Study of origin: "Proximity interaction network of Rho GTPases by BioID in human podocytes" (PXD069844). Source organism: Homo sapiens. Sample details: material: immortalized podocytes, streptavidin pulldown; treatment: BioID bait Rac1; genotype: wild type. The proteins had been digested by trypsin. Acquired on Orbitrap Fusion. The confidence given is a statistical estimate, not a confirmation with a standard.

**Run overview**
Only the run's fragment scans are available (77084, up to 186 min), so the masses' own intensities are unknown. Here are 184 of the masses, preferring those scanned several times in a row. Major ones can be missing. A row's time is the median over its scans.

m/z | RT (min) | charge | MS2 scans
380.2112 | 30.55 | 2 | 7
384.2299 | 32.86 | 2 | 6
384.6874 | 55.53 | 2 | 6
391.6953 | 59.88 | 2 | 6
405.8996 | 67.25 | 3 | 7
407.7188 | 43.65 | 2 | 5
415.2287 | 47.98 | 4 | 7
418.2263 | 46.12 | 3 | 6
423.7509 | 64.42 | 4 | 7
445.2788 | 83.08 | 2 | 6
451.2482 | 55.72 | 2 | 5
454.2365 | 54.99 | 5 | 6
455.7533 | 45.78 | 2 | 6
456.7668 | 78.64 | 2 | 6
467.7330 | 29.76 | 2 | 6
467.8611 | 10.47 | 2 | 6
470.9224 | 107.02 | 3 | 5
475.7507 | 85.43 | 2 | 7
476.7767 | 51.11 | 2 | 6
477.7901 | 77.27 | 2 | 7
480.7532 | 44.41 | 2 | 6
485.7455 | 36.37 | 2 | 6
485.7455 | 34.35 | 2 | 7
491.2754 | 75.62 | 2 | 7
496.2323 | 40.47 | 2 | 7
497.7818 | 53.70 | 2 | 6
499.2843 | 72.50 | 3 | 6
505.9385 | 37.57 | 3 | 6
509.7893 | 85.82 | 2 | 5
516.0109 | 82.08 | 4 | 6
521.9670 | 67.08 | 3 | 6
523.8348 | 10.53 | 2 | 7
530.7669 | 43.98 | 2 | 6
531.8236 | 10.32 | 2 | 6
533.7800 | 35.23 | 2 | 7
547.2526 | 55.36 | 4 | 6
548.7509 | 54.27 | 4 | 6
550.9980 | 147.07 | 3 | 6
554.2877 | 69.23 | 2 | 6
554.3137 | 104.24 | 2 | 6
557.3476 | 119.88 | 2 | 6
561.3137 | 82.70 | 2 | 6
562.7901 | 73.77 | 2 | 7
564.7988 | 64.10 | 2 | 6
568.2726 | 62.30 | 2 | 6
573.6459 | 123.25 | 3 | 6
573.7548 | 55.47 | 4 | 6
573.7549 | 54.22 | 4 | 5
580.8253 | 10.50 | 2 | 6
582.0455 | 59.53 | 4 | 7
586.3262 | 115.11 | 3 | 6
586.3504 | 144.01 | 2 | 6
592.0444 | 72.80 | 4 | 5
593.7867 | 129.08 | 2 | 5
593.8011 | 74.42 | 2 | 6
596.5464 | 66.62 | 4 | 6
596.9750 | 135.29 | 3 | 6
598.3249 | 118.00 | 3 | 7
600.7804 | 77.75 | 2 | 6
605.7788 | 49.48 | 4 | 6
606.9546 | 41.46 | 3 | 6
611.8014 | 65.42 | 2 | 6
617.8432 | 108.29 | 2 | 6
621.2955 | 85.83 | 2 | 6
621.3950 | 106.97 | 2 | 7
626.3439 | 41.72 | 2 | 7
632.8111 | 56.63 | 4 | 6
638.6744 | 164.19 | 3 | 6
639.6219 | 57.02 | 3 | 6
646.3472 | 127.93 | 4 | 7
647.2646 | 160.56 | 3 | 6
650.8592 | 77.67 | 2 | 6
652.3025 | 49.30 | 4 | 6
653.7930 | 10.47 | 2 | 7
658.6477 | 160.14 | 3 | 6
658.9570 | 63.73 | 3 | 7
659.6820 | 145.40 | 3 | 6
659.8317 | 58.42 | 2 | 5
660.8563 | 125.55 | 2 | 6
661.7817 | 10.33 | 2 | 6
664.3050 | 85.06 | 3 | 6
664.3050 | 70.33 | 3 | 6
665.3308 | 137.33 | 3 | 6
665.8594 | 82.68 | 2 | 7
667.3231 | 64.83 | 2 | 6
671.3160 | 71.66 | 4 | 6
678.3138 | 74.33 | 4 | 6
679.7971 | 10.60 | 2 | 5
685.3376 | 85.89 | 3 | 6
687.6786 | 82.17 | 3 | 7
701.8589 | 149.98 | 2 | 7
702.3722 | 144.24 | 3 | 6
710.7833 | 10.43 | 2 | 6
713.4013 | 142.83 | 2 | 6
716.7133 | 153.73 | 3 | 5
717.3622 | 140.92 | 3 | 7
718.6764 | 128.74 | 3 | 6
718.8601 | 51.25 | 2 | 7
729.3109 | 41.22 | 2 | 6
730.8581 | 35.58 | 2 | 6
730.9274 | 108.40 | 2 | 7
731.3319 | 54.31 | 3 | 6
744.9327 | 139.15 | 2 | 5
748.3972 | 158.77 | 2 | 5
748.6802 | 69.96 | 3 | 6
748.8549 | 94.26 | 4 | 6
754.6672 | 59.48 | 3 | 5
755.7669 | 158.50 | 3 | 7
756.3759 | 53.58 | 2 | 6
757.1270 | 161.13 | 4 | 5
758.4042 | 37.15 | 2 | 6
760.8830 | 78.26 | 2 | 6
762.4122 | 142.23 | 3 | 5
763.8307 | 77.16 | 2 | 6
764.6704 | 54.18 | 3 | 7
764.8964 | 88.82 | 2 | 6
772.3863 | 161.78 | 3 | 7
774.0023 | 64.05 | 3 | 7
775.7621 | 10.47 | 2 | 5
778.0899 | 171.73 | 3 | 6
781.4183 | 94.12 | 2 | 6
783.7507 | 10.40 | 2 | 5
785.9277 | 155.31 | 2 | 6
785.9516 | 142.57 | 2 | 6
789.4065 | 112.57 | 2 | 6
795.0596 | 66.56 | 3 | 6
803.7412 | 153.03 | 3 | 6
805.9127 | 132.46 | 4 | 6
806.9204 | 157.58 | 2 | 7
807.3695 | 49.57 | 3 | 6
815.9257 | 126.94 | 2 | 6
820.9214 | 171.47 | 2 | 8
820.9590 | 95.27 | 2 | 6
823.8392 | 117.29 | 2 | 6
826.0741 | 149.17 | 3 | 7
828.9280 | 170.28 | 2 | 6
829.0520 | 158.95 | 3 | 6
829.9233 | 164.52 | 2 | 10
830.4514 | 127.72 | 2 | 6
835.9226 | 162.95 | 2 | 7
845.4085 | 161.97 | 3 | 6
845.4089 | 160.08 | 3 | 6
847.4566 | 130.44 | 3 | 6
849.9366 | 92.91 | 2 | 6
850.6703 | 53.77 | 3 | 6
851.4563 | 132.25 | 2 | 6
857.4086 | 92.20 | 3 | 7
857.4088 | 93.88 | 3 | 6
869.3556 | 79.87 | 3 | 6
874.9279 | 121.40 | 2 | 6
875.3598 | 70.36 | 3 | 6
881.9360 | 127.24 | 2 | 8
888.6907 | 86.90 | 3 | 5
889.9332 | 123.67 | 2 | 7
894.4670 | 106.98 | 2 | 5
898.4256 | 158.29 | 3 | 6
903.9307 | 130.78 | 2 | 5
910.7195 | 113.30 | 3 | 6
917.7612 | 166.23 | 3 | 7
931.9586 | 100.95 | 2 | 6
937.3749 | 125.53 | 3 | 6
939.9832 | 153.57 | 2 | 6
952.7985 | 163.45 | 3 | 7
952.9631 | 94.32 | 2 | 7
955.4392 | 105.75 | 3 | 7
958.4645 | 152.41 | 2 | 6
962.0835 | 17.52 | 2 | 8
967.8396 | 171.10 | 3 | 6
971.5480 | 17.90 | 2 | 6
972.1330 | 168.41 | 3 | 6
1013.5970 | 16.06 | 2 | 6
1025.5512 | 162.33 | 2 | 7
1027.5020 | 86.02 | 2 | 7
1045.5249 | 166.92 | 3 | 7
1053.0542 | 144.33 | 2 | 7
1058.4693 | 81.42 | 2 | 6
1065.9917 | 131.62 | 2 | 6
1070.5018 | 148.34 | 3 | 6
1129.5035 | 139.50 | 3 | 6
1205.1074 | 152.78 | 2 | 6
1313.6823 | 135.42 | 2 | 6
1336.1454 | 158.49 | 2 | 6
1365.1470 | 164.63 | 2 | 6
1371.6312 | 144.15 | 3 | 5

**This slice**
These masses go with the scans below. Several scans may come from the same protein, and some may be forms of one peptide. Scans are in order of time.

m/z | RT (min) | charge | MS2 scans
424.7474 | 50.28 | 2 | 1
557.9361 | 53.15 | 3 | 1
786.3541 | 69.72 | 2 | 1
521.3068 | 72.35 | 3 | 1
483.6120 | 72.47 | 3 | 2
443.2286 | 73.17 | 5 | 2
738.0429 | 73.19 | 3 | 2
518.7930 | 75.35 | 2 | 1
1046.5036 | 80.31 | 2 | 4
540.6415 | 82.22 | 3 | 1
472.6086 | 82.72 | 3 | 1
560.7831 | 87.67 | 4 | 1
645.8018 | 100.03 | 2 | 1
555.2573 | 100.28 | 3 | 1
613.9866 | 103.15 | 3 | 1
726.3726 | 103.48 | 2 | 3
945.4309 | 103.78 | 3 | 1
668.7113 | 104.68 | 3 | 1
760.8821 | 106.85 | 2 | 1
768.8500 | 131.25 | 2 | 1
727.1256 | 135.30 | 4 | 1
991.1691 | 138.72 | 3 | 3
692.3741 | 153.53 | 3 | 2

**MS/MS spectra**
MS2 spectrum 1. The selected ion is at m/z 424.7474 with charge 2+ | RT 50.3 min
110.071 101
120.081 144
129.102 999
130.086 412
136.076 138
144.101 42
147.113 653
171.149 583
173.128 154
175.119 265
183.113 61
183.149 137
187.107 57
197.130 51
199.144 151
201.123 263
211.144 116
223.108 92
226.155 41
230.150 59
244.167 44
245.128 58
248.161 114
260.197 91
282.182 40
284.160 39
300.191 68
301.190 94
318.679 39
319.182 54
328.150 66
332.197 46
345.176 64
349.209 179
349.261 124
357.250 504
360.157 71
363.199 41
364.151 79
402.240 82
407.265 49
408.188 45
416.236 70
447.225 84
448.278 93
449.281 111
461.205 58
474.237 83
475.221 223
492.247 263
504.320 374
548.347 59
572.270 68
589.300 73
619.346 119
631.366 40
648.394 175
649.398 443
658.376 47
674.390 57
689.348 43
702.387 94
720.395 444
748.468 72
Peak assignments: 120.081 (immonium F) | 129.102 (y1-H2O) | 130.086 (y1-NH3) | 147.113 (y1) | 230.150 (b2) | 260.197 (y2) | 328.150 (b3-NH3) | 345.176 (b3) | 357.250 (y3) | 360.157 (internal DFP) | 364.151 (internal TDF) | 416.236 (p-NH3++) | 461.205 (internal TDFP) | 474.237 (b4-H2O) | 475.221 (b4-NH3) | 492.247 (b4) | 504.320 (y4) | 572.270 (b5-NH3) | 589.300 (b5) | 619.346 (y5) | 674.390 (a6) | 702.387 (b6) | 720.395 (y6)
Putative IDs:
  KTDFPIK (0.99)
Protein: Protein numb homolog (NUMB, P49757)
Likely interfering peptide: VVTVVTTK/2 at m/z 423.77, with 199.144 (b2) | 248.161 (y2) | 300.191 (b3) | 349.209 (y3) | 448.278 (y4) | 648.394 (y6)

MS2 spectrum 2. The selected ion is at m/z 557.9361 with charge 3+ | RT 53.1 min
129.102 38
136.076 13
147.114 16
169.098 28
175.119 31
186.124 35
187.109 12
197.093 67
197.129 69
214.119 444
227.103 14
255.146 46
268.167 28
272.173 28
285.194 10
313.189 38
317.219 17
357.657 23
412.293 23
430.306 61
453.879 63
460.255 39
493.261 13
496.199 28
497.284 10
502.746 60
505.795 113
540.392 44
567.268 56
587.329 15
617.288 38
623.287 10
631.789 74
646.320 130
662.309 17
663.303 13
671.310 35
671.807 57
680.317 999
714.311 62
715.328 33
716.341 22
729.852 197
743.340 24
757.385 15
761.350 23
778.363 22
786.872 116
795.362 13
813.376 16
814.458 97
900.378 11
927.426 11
Peak assignments: 175.119 (y1) | 186.124 (a2) | 197.093 (b2-NH3) | 197.129 (internal VP) | 214.119 (b2) | 227.103 (internal PE) | 255.146 (y2-NH3) | 272.173 (y2) | 285.194 (a3) | 313.189 (b3) | 453.879 (y12+++) | 460.255 (y4) | 502.746 (y9++) | 567.268 (y10++) | 631.789 (y11++) | 646.320 (y6) | 671.310 (y12-H2O++) | 671.807 (y12-NH3++) | 680.317 (y12++) | 714.311 (internal PEESRN(deam)) | 729.852 (y13++) | 743.340 (y7-H2O) | 761.350 (y7) | 778.363 (y14-NH3++) | 786.872 (y14++)
Putative IDs:
  VNVPEESRN(deam)GETSPR (0.99)
Protein: Gamma-adducin (ADD3, Q9UEY8)

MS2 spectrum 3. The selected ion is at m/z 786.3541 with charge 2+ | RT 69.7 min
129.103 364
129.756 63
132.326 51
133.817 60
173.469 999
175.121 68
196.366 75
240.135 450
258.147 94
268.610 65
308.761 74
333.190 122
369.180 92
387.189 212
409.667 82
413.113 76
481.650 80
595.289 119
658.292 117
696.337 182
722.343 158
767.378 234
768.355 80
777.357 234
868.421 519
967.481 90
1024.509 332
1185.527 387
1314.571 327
Peak assignments: 175.121 (y1) | 240.135 (b2-H2O) | 258.147 (b2) | 333.190 (y3) | 369.180 (b3-H2O) | 387.189 (b3) | 595.289 (y5) | 696.337 (y6) | 767.378 (y7) | 777.357 (p-H2O++) | 868.421 (y8) | 967.481 (y9) | 1024.509 (y10) | 1185.527 (y11) | 1314.571 (y12)
Putative IDs:
  EKEC(cm)GVTATFDASR (0.99)
Protein: Protein numb homolog (NUMB, P49757)

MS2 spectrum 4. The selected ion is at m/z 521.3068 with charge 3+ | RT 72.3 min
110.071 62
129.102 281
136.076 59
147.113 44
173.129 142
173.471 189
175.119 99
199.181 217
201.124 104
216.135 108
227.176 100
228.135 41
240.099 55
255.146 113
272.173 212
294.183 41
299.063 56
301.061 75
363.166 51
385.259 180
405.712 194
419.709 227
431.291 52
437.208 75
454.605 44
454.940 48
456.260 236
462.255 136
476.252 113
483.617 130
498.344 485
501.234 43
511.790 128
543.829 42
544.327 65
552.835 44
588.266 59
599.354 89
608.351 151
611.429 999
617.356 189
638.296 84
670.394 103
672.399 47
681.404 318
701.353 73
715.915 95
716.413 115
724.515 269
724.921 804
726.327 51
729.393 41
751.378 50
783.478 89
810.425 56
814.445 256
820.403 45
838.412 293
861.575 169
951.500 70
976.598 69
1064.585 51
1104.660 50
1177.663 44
Peak assignments: 110.071 (immonium H) | 173.129 (a2) | 175.119 (y1) | 199.181 (internal II-CO) | 201.124 (b2) | 216.135 (internal SK) | 227.176 (internal II) | 255.146 (y2-NH3) | 272.173 (y2) | 385.259 (y3) | 419.709 (b7++) | 431.291 (y7++) | 454.605 (y11+++) | 454.940 (y11+++ 13C) | 476.252 (b8++) | 483.617 (y12+++) | 498.344 (y4) | 501.234 (internal KEQD) | 543.829 (y9-H2O++) | 544.327 (y9-NH3++) | 552.835 (y9++) | 608.351 (y10-H2O++) | 611.429 (y5) | 617.356 (y10++) | 672.399 (y11-H2O++) | 681.404 (y11++) | 701.353 (b6) | 715.915 (y12-H2O++) | 716.413 (y12-NH3++) | 724.515 (y6) | 724.921 (y12++) | 820.403 (b7-H2O) | 838.412 (b7) | 861.575 (y7) | 951.500 (b8) | 976.598 (y8) | 1064.585 (b9) | 1104.660 (y9) | 1177.663 (b10)
Putative IDs:
  ISKEQDHIIIIPR (0.99)
Protein: Gamma-adducin (ADD3, Q9UEY8)

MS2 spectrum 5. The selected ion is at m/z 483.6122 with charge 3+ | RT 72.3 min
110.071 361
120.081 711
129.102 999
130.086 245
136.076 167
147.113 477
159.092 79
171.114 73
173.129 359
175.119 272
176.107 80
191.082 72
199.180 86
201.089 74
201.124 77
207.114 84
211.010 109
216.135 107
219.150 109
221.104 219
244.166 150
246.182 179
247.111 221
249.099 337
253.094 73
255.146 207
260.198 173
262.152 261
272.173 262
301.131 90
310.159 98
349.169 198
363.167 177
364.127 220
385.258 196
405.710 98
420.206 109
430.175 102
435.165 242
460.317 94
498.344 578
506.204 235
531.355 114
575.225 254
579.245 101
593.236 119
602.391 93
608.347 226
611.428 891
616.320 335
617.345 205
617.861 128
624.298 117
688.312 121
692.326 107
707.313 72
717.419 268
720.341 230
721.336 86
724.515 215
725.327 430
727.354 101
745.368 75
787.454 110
Relative to scan 4, the neutral mass is about 113.08 Da lighter. Recurring here: that scan's y1, y2, y3, y4, y5 and y6. Shifted by that mass, divided by the ion's charge: that scan's b7 to 725.327 (b6 here), b7++ to 363.167 (b6++ here).
Peak assignments: 110.071 (immonium H) | 175.119 (y1) | 216.135 (b2) | 255.146 (y2-NH3) | 272.173 (y2) | 363.167 (b6++) | 385.258 (y3) | 498.344 (y4) | 608.347 (y10-H2O++) | 611.428 (y5) | 707.313 (b6-H2O) | 724.515 (y6) | 725.327 (b6)
Putative IDs:
  SKEQDHIIIIPR (0.99)
Protein: Gamma-adducin (ADD3, Q9UEY8)

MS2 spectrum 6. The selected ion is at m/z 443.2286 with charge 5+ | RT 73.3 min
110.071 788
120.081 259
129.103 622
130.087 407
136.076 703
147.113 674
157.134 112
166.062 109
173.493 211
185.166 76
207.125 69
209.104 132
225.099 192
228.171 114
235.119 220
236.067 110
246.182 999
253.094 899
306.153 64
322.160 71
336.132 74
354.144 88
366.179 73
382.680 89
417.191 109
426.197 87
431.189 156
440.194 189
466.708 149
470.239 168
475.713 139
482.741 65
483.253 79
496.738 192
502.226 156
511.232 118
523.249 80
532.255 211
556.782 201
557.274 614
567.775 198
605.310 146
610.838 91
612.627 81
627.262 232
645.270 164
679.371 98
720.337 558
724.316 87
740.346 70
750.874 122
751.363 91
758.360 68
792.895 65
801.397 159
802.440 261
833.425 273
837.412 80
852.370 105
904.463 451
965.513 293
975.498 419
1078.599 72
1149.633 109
Peak assignments: 110.071 (immonium H) | 120.081 (immonium F) | 129.103 (y1-H2O) | 130.087 (y1-NH3) | 136.076 (immonium Y) | 147.113 (y1) | 207.125 (internal PH-CO) | 209.104 (internal HA) | 225.099 (internal DH-CO) | 228.171 (y2-H2O) | 235.119 (internal PH) | 246.182 (y2) | 253.094 (internal DH) | 336.132 (internal DHT-H2O) | 354.144 (internal DHT) | 366.179 (b3) | 470.239 (internal TRPD) | 483.253 (y8++) | 496.738 (b9++) | 523.249 (b10-H2O++) | 532.255 (b10++) | 567.775 (b11++) | 610.838 (y11++) | 679.371 (y12++) | 740.346 (b7-H2O) | 758.360 (b7) | 802.440 (y7) | 965.513 (y8) | 1078.599 (y9) | 1149.633 (y10)
Putative IDs:
  IDHTGFSPHAAIYSTRPDVK (0.99)
Protein: Gamma-adducin (ADD3, Q9UEY8)

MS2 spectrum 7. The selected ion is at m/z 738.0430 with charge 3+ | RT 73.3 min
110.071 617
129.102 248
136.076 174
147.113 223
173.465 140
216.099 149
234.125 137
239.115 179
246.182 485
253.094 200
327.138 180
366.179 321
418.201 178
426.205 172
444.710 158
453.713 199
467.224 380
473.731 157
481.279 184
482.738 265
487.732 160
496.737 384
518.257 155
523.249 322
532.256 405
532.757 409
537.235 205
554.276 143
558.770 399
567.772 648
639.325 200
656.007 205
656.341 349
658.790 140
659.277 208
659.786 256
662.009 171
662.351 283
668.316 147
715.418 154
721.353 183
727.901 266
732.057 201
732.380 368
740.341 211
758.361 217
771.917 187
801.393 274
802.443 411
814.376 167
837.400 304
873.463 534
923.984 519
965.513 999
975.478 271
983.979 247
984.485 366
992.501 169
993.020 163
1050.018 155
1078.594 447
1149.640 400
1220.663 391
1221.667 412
The same neutral mass as scan 6, in a different charge state and at about the same time. The peaks in common include that scan's b10++, b11++, y1, y2, y7, y8, y9 and y10.
Peak assignments: 110.071 (immonium H) | 129.102 (y1-H2O) | 136.076 (immonium Y) | 147.113 (y1) | 239.115 (internal HT) | 246.182 (y2) | 253.094 (internal DH) | 366.179 (b3) | 467.224 (b4) | 487.732 (b9-H2O++) | 496.737 (b9++) | 523.249 (b10-H2O++) | 532.256 (b10++) | 532.757 (b10++ 13C) | 558.770 (b11-H2O++) | 567.772 (b11++) | 662.009 (y18+++) | 715.418 (y6) | 727.901 (y13++) | 732.057 (p-H2O+++) | 732.380 (p-NH3+++) | 740.341 (b7-H2O) | 758.361 (b7) | 802.443 (y7) | 837.400 (b8-H2O) | 873.463 (y16++) | 923.984 (y17++) | 965.513 (y8) | 975.478 (b18-NH3++) | 983.979 (b18++) | 984.485 (b18++ 13C) | 992.501 (y18++) | 1050.018 (y19++) | 1078.594 (y9) | 1149.640 (y10) | 1220.663 (y11) | 1221.667 (y11 13C)
Putative IDs:
  IDHTGFSPHAAIYSTRPDVK (0.99)
Protein: Gamma-adducin (ADD3, Q9UEY8)

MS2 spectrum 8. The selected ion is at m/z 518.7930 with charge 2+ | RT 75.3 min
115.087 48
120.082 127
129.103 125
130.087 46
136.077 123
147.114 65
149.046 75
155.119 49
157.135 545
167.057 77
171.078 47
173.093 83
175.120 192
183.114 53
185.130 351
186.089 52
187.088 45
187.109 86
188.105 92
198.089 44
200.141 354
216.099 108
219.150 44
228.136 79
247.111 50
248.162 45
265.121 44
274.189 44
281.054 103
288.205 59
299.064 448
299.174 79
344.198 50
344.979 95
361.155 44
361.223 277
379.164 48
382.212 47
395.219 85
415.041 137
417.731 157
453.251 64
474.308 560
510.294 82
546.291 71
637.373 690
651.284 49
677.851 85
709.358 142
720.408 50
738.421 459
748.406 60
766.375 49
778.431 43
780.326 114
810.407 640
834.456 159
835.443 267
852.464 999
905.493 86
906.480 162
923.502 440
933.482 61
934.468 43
Peak assignments: 136.077 (immonium Y) | 157.135 (a2) | 175.120 (y1) | 185.130 (b2) | 186.089 (internal AN) | 187.109 (internal SV) | 188.105 (internal NT-CO) | 198.089 (internal NT-H2O) | 216.099 (internal NT) | 247.111 (internal TY-H2O) | 265.121 (internal TY) | 274.189 (y2) | 299.174 (b3) | 344.198 (y3-NH3) | 361.155 (internal NTY-H2O) | 361.223 (y3) | 379.164 (internal NTY) | 382.212 (b4-H2O) | 417.731 (y7-H2O++) | 453.251 (y8-H2O++) | 474.308 (y4) | 637.373 (y5) | 720.408 (y6-H2O) | 738.421 (y6) | 834.456 (y7-H2O) | 835.443 (y7-NH3) | 852.464 (y7) | 905.493 (y8-H2O) | 906.480 (y8-NH3) | 923.502 (y8)
Putative IDs:
  LANTYISVR (0.99)
Protein: Gamma-adducin (ADD3, Q9UEY8)

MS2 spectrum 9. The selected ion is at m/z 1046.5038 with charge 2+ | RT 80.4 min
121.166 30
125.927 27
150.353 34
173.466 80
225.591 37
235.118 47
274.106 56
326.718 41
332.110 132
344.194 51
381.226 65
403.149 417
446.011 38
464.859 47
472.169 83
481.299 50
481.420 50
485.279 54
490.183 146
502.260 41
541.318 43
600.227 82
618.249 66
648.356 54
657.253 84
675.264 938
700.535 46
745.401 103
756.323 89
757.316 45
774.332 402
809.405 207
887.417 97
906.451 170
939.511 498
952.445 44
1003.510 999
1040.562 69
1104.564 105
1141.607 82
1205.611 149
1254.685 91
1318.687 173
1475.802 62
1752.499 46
Peak assignments: 235.118 (internal PH) | 274.106 (internal SDA) | 332.110 (b3) | 381.226 (y3) | 403.149 (b4) | 472.169 (b5-H2O) | 490.183 (b5) | 600.227 (b6-H2O) | 618.249 (b6) | 648.356 (y6-CH4SO) | 657.253 (b7-H2O) | 675.264 (b7) | 745.401 (y7-CH4SO) | 756.323 (b8-H2O) | 757.316 (b8-NH3) | 774.332 (b8) | 809.405 (y7) | 887.417 (b9) | 906.451 (y8) | 939.511 (y9-CH4SO) | 1003.510 (y9) | 1040.562 (y10-CH4SO) | 1104.564 (y10) | 1141.607 (y11-CH4SO) | 1205.611 (y11) | 1254.685 (y12-CH4SO) | 1318.687 (y12)
Putative IDs:
  (ac)-SSDASQGVITTPPPPSM(ox)PHK (0.99)
Protein: Gamma-adducin (ADD3, Q9UEY8)

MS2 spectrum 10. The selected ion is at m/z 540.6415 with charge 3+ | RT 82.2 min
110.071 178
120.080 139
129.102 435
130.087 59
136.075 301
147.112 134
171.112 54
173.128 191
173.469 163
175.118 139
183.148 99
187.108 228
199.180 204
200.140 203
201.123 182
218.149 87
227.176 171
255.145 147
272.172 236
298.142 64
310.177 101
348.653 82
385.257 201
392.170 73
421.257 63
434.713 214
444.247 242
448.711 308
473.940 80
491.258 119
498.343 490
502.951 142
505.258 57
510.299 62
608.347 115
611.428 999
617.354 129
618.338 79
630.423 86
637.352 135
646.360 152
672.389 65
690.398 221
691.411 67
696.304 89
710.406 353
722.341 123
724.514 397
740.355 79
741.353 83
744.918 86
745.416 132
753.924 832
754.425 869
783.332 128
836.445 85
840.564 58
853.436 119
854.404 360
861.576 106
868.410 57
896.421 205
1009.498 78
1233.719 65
Relative to scan 4, the neutral mass is about 58.00 Da heavier. The peaks in common include scan 4's y1, y2, y3, y4, y5, y6, y7 and y10++. Shifted by that mass, divided by the ion's charge: scan 4's b7 to 896.421, b7++ to 448.711, b8 to 1009.498, b8++ to 505.258, y11++ to 710.406.
Peak assignments: 110.071 (immonium H) | 173.128 (a2) | 175.118 (y1) | 199.180 (internal II-CO) | 201.123 (b2) | 227.176 (internal II) | 255.145 (y2-NH3) | 272.172 (y2) | 385.257 (y3) | 448.711 (b7++) | 473.940 (y11+++) | 498.343 (y4) | 502.951 (y12+++) | 505.258 (b8++) | 608.347 (y10-H2O++) | 611.428 (y5) | 617.354 (y10++) | 618.338 (b10++) | 710.406 (y11++) | 724.514 (y6) | 741.353 (b6-H2O) | 744.918 (y12-H2O++) | 745.416 (y12-NH3++) | 753.924 (y12++) | 754.425 (y12++ 13C) | 861.576 (y7) | 896.421 (b7) | 1009.498 (b8) | 1233.719 (y10)
Putative IDs:
  ISK(cm)EQDHIIIIPR (0.75)
Protein: Gamma-adducin (ADD3, Q9UEY8), if the peptide is right

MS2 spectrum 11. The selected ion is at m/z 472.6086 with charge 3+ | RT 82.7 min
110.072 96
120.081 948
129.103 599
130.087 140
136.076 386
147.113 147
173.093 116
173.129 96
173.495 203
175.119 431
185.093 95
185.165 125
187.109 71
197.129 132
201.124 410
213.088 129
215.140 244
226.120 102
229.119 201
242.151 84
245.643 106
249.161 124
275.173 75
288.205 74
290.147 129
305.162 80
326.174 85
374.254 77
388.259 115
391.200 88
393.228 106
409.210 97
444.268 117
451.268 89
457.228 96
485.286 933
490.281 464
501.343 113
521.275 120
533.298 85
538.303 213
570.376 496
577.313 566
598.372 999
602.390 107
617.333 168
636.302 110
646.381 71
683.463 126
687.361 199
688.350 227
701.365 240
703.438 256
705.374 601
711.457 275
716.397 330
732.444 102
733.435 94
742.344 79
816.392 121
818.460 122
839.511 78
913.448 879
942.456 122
Peak assignments: 120.081 (b2-NH3++) | 173.129 (internal VT-CO) | 175.119 (y1) | 185.093 (internal SP) | 201.124 (internal VT) | 242.151 (internal QI) | 245.643 (y4++) | 305.162 (y2-NH3) | 393.228 (y3) | 485.286 (b4) | 490.281 (y4) | 570.376 (a5) | 577.313 (y5) | 598.372 (b5) | 683.463 (a6) | 687.361 (y6-H2O) | 688.350 (y6-NH3) | 705.374 (y6) | 711.457 (b6) | 818.460 (y7) | 839.511 (b7)
Putative IDs:
  RVTQILQSPAFR (0.99)
Protein: Gamma-adducin (ADD3, Q9UEY8)
Likely interfering peptide: FDDKPDYSYLR/3 at m/z 473.56, with 288.205 (y2) | 451.268 (y3) | 538.303 (y4) | 701.365 (y5) | 816.392 (y6) | 913.448 (y7)

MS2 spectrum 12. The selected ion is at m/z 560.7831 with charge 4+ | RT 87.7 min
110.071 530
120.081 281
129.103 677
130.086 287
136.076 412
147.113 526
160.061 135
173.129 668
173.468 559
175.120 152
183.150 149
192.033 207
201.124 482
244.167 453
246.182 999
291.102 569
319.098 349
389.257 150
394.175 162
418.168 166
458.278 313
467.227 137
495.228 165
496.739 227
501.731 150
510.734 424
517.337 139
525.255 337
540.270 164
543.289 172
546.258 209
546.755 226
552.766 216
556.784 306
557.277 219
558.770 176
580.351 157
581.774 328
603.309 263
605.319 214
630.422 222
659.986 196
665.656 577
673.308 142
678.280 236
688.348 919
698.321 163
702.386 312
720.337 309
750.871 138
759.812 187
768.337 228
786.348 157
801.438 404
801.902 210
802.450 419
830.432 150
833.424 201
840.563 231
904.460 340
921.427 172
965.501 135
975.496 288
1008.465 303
Peak assignments: 110.071 (immonium H) | 120.081 (immonium F) | 129.103 (y1-H2O) | 130.086 (y1-NH3) | 136.076 (immonium Y) | 147.113 (y1) | 246.182 (y2) | 394.175 (b3) | 467.227 (a4) | 495.228 (b4) | 501.731 (b9-H2O++) | 510.734 (b9++) | 546.258 (b10++) | 546.755 (b10++ 13C) | 581.774 (b11++) | 665.656 (b18+++) | 768.337 (b7-H2O) | 786.348 (b7) | 802.450 (y7) | 965.501 (y8)
Putative IDs:
  (fo)-IDHTGFSPHAAIYSTRPDVK (0.35)
Protein: Gamma-adducin (ADD3, Q9UEY8), if the peptide is right

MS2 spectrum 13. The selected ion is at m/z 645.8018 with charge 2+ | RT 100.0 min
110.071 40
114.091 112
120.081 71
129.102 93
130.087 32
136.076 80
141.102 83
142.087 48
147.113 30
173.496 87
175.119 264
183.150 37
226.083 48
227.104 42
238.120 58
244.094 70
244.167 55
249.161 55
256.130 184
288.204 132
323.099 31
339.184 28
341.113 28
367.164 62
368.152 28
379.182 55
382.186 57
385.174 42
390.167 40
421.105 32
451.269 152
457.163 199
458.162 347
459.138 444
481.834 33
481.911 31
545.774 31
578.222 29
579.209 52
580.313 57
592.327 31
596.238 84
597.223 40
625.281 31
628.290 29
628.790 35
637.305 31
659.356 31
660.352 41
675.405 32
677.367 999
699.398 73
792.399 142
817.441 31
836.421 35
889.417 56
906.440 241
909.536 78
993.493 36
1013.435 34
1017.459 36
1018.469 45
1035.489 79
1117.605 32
Peak assignments: 114.091 (a1) | 136.076 (immonium Y) | 142.087 (b1) | 175.119 (y1) | 226.083 (internal NE-H2O) | 227.104 (internal PE) | 238.120 (b2-H2O) | 244.094 (internal NE) | 256.130 (b2) | 288.204 (y2) | 339.184 (y5++) | 367.164 (b3-H2O) | 368.152 (b3-NH3) | 385.174 (b3) | 390.167 (internal PEY) | 451.269 (y3) | 580.313 (y4) | 596.238 (b5-H2O) | 597.223 (b5-NH3) | 659.356 (y5-H2O) | 677.367 (y5) | 792.399 (y6) | 889.417 (y7-NH3) | 906.440 (y7) | 1017.459 (y8-H2O) | 1018.469 (y8-NH3) | 1035.489 (y8)
Putative IDs:
  (fo)-INENDPEYIR (0.70)
Protein: Gamma-adducin (ADD3, Q9UEY8), if the peptide is right

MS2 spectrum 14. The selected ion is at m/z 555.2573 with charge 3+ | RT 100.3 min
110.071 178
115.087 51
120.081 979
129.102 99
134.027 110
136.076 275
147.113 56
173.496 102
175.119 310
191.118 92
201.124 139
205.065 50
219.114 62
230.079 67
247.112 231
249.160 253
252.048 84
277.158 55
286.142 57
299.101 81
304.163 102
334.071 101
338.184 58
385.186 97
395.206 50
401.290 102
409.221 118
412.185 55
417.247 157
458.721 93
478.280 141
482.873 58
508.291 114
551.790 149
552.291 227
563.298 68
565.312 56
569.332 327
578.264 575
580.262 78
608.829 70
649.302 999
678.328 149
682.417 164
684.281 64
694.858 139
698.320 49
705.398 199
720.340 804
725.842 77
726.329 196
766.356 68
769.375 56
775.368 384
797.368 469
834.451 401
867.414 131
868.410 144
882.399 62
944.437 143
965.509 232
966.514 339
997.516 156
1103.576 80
Peak assignments: 110.071 (immonium H) | 120.081 (immonium F) | 175.119 (y1) | 191.118 (internal AF-CO) | 201.124 (b2) | 219.114 (internal AF) | 304.163 (y2) | 338.184 (b3) | 395.206 (internal SHAV) | 409.221 (b4) | 417.247 (y3) | 508.291 (b5) | 565.312 (b6) | 578.264 (y4) | 649.302 (y5) | 720.340 (y6) | 726.329 (b7) | 769.375 (a8) | 797.368 (b8) | 867.414 (y7) | 868.410 (y7 13C) | 944.437 (b9)
Putative IDs:
  LSHAVGC(cm)AFAAC(cm)LER (0.99)
Protein: Protein numb homolog (NUMB, P49757) (or a close relative)

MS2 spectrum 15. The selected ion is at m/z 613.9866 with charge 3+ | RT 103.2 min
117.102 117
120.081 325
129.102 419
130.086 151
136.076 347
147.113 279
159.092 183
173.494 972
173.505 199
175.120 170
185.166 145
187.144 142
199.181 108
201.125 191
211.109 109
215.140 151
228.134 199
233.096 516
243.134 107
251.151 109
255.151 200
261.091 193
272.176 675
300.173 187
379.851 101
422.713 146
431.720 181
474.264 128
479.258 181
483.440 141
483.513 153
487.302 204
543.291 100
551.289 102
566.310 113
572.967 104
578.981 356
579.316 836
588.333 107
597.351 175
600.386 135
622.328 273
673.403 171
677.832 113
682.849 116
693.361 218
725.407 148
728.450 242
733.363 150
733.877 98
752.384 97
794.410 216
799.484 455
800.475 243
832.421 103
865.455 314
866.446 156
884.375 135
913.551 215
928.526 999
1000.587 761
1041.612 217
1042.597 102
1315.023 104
Peak assignments: 129.102 (y1-H2O) | 130.086 (y1-NH3) | 147.113 (y1) | 233.096 (a2) | 261.091 (b2) | 422.713 (b7-H2O++) | 431.720 (b7++) | 479.258 (b8-H2O++) | 551.289 (y5) | 622.328 (y6) | 693.361 (y7) | 794.410 (y8) | 865.455 (y9)
Putative IDs:
  C(cm)VIHIHTLATAAVSSMK (0.99)
Protein: Gamma-adducin (ADD3, Q9UEY8)

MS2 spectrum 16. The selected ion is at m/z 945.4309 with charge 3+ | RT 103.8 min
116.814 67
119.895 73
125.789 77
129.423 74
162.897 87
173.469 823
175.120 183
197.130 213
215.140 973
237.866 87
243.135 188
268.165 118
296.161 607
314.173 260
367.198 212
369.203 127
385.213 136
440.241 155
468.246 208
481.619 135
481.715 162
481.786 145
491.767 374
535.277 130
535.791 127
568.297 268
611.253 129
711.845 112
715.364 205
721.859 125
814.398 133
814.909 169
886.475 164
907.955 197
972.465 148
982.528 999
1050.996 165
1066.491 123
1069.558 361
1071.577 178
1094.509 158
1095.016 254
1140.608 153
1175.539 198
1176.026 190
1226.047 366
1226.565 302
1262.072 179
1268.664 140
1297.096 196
Peak assignments: 175.120 (y1) | 215.140 (a2) | 243.135 (b2) | 268.165 (internal PGL) | 296.161 (b3-H2O) | 314.173 (b3) | 367.198 (b4-H2O) | 369.203 (y3) | 385.213 (b4) | 440.241 (y4) | 468.246 (b5-H2O) | 491.767 (y9++) | 535.277 (y10++) | 568.297 (y5) | 715.364 (y6) | 721.859 (y15++) | 814.398 (y17++) | 982.528 (y9) | 1050.996 (y21++) | 1069.558 (y10) | 1094.509 (y22++) | 1095.016 (y22++ 13C) | 1140.608 (y11) | 1268.664 (y13)
Putative IDs:
  EIAATC(cm)SGTEWGQSSGAASPGLFQAGHR (0.99)
Protein: Protein numb homolog (NUMB, P49757)

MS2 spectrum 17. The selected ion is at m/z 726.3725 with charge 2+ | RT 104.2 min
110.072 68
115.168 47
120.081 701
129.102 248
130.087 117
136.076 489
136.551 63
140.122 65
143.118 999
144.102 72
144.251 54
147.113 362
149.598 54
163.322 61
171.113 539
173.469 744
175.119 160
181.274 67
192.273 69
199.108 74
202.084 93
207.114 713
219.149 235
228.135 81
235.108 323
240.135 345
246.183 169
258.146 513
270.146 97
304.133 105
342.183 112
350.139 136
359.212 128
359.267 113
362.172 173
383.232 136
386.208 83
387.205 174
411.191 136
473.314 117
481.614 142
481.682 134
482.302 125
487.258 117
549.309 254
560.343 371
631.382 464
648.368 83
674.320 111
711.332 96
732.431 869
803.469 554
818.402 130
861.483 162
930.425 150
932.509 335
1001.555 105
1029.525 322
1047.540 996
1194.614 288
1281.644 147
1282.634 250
Peak assignments: 120.081 (immonium F) | 129.102 (y1-H2O) | 130.087 (y1-NH3) | 143.118 (a2) | 147.113 (y1) | 171.113 (b2) | 202.084 (internal SN) | 207.114 (internal SF-CO) | 228.135 (internal NL) | 235.108 (internal SF) | 240.135 (b3-H2O) | 246.183 (y2) | 258.146 (b3) | 350.139 (internal SFS(fo)) | 359.267 (y3) | 386.208 (internal ASNL) | 387.205 (b4-H2O) | 473.314 (y4) | 560.343 (y5) | 631.382 (y6) | 732.431 (y7) | 803.469 (y8) | 932.509 (y9) | 1029.525 (y10-H2O) | 1047.540 (y10) | 1194.614 (y11) | 1281.644 (y12)
Putative IDs:
  GLSFS(fo)EATASNLVK (0.90)
Protein: Gamma-adducin (ADD3, Q9UEY8)

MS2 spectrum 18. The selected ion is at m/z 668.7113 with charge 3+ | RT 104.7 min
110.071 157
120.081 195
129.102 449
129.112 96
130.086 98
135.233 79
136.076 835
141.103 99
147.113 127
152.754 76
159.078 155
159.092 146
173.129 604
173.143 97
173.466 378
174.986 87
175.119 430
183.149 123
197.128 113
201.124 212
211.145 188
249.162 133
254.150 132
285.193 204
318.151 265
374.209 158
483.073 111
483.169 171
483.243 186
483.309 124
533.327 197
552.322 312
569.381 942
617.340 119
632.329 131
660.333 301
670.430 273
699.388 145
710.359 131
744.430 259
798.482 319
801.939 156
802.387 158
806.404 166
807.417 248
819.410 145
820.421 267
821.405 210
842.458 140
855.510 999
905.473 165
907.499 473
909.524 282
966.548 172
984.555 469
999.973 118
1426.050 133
Peak assignments: 136.076 (immonium Y) | 175.119 (y1) | 183.149 (internal PL-CO) | 197.128 (internal PV) | 211.145 (internal PL) | 285.193 (y5++) | 374.209 (internal YPL) | 569.381 (y5) | 632.329 (b11++) | 670.430 (y6) | 744.430 (b6) | 798.482 (y8) | 855.510 (y9) | 907.499 (b7) | 966.548 (y10-H2O) | 984.555 (y10)
Putative IDs:
  IKEYPLYIEGGATPVVVR (0.99)
Protein: FERM domain-containing protein 4A (FRMD4A, Q9P2Q2)

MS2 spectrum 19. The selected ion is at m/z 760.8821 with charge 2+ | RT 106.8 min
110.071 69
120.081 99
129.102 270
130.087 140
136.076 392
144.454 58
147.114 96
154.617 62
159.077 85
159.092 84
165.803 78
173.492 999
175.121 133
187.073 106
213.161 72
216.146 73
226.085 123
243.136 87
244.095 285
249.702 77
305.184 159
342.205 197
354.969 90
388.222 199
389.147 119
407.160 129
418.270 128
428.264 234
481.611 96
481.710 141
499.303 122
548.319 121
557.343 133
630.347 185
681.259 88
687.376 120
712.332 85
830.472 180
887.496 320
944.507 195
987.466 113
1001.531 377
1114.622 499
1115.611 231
Peak assignments: 129.102 (y1-H2O) | 130.087 (y1-NH3) | 136.076 (immonium Y) | 147.114 (y1) | 159.077 (a2) | 187.073 (b2) | 226.085 (b3-H2O) | 244.095 (b3) | 388.222 (y4) | 389.147 (b4-H2O) | 407.160 (b4) | 630.347 (y13-H2O++) | 687.376 (y7) | 887.496 (y9) | 1114.622 (y12)
Putative IDs:
  DAGYGGISLAVEGPSK (0.45)
  N(deam)AGYGGLGLSIEGPSK (0.45)
More than one peptide fits the precursor and some of the fragments.
Likely interfering peptide: ENYLGNSLMAPVGR/2 at m/z 760.88, with 175.121 (y1) | 428.264 (y4) | 499.303 (y5) | 944.507 (y9) | 1001.531 (y10)

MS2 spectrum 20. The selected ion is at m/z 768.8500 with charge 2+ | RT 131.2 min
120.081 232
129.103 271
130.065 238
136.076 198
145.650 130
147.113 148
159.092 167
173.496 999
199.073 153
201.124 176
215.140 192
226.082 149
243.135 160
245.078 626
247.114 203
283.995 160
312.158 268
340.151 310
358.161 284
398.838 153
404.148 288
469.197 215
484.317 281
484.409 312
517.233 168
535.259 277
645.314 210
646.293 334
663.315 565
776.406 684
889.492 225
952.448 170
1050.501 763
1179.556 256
Peak assignments: 129.103 (y1-H2O) | 147.113 (y1) | 215.140 (internal LE-CO) | 243.135 (internal LE) | 245.078 (b2) | 340.151 (b3-H2O) | 358.161 (b3) | 404.148 (internal LEC(cm)) | 469.197 (b4-H2O) | 517.233 (internal LEC(cm)L) | 535.259 (y4) | 645.314 (y5-H2O) | 646.293 (y5-NH3) | 663.315 (y5) | 776.406 (y6) | 889.492 (y7) | 1050.501 (y8) | 1179.556 (y9)
Putative IDs:
  EDLEC(cm)LIQEQMK (0.99)
Protein: Gamma-adducin (ADD3, Q9UEY8)

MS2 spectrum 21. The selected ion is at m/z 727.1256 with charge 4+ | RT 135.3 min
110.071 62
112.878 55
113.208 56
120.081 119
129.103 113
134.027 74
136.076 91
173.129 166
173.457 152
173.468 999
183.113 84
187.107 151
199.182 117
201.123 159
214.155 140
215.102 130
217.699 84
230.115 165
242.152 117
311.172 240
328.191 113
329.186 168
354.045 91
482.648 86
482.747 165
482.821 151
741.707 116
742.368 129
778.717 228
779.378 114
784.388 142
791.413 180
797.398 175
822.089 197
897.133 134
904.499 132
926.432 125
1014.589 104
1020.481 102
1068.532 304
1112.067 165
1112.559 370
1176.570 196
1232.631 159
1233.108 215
Peak assignments: 120.081 (immonium F) | 129.103 (y1-H2O) | 173.129 (a2) | 183.113 (b2-H2O) | 201.123 (b2) | 311.172 (b3-H2O) | 329.186 (b3) | 741.707 (y18+++) | 784.388 (y19+++) | 791.413 (y6) | 822.089 (y20+++) | 904.499 (y7) | 1068.532 (y17++) | 1112.067 (y18++) | 1112.559 (y18++ 13C) | 1232.631 (y20++)
Putative IDs:
  VTQILQSPAFREDLEC(cm)LIQEQMKK (0.90)
Protein: Gamma-adducin (ADD3, Q9UEY8)

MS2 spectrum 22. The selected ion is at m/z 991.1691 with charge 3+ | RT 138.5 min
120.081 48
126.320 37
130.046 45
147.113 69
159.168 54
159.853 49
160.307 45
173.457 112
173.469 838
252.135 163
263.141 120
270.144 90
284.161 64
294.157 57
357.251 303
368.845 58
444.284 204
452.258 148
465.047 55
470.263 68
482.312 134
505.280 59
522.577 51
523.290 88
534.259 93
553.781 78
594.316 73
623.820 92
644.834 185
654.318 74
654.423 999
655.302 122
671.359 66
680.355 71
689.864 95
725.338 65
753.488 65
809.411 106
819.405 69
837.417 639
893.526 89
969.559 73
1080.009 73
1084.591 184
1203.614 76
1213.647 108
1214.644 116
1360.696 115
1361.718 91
Peak assignments: 120.081 (immonium F) | 147.113 (y1) | 252.135 (internal PAT-H2O) | 270.144 (internal PAT) | 294.157 (b2) | 357.251 (y3) | 444.284 (y4) | 470.263 (internal PATVT) | 553.781 (b10++) | 594.316 (b11-H2O++) | 644.834 (b12-H2O++) | 654.423 (y6) | 680.355 (b13-H2O++) | 753.488 (y7) | 819.405 (b7-H2O) | 837.417 (b7) | 969.559 (y9) | 1084.591 (y10) | 1213.647 (y11) | 1214.644 (y11 13C) | 1360.696 (y12)
Putative IDs:
  (fo)-HKSDVEIPATVTAFSFEDDTVPLSPLK (0.35)
Protein: Gamma-adducin (ADD3, Q9UEY8), if the peptide is right

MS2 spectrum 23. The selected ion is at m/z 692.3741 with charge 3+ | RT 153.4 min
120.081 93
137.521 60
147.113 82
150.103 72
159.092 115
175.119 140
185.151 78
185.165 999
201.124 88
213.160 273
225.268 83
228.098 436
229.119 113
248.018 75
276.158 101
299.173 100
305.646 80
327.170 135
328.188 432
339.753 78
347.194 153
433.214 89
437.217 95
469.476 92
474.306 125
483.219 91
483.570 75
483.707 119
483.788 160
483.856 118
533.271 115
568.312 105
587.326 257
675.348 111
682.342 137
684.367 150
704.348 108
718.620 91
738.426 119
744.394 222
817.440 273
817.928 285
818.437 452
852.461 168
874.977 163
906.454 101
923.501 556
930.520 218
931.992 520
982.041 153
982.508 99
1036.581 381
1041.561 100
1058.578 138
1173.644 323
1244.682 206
Relative to scan 8, the neutral mass is about 1038.53 Da heavier. The peaks in common include scan 8's y1, y4, y6, y7 and y8.
Peak assignments: 120.081 (immonium F) | 159.092 (immonium W) | 175.119 (y1) | 185.165 (a2) | 201.124 (internal IS) | 213.160 (b2) | 229.119 (internal DL) | 299.173 (internal LAN) | 328.188 (b3) | 474.306 (y4) | 587.326 (y10++) | 738.426 (y6) | 744.394 (y13++) | 817.928 (y14++) | 852.461 (y7) | 923.501 (y8) | 931.992 (y16++) | 1036.581 (y9) | 1173.644 (y10) | 1244.682 (y11)
Putative IDs:
  LVDLFGWAHLANTYISVR (0.99)
Protein: Gamma-adducin (ADD3, Q9UEY8)

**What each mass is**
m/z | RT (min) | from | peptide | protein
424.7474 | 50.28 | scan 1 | KTDFPIK | NUMB
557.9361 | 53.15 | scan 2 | VNVPEESRN(deam)GETSPR | ADD3
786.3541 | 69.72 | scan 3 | EKEC(cm)GVTATFDASR | NUMB
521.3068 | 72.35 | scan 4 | ISKEQDHIIIIPR | ADD3
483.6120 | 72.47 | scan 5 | SKEQDHIIIIPR | ADD3
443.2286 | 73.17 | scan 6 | IDHTGFSPHAAIYSTRPDVK | ADD3
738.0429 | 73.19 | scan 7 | IDHTGFSPHAAIYSTRPDVK | ADD3
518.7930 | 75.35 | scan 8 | LANTYISVR | ADD3
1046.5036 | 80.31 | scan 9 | (ac)-SSDASQGVITTPPPPSM(ox)PHK | ADD3
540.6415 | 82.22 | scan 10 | ISK(cm)EQDHIIIIPR (uncertain) | ADD3, if the peptide is right
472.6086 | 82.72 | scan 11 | RVTQILQSPAFR | ADD3
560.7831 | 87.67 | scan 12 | (fo)-IDHTGFSPHAAIYSTRPDVK (only a guess) | ADD3, if the peptide is right
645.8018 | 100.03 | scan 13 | (fo)-INENDPEYIR (uncertain) | ADD3, if the peptide is right
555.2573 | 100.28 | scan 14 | LSHAVGC(cm)AFAAC(cm)LER | NUMB (or a close relative)
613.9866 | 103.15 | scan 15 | C(cm)VIHIHTLATAAVSSMK | ADD3
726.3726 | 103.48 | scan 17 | GLSFS(fo)EATASNLVK | ADD3
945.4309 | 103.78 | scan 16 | EIAATC(cm)SGTEWGQSSGAASPGLFQAGHR | NUMB
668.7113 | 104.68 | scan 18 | IKEYPLYIEGGATPVVVR | FRMD4A
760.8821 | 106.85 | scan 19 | DAGYGGISLAVEGPSK (only a guess) | -
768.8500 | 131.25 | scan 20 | EDLEC(cm)LIQEQMK | ADD3
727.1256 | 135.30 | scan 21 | VTQILQSPAFREDLEC(cm)LIQEQMKK | ADD3
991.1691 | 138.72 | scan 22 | (fo)-HKSDVEIPATVTAFSFEDDTVPLSPLK (only a guess) | ADD3, if the peptide is right
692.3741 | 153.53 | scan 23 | LVDLFGWAHLANTYISVR | ADD3

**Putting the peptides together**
- Scans 1, 3, 14 and 16: 4 peptides of Protein numb homolog (NUMB, P49757). These scans cover residues 154-168, 173-186, 308-314 and 407-434 of its 651 residues. 1 of the peptides could also come from a close relative.
- Scans 2, 4, 5, 6, 7, 8, 9, 11, 15, 17, 20, 21 and 23: 12 peptides of Gamma-adducin (ADD3, Q9UEY8). These scans cover residues 2-21, 57-81, 147-191, 208-244 and 449-463 of its 706 residues. Scans 10, 12, 13 and 22 may belong here too.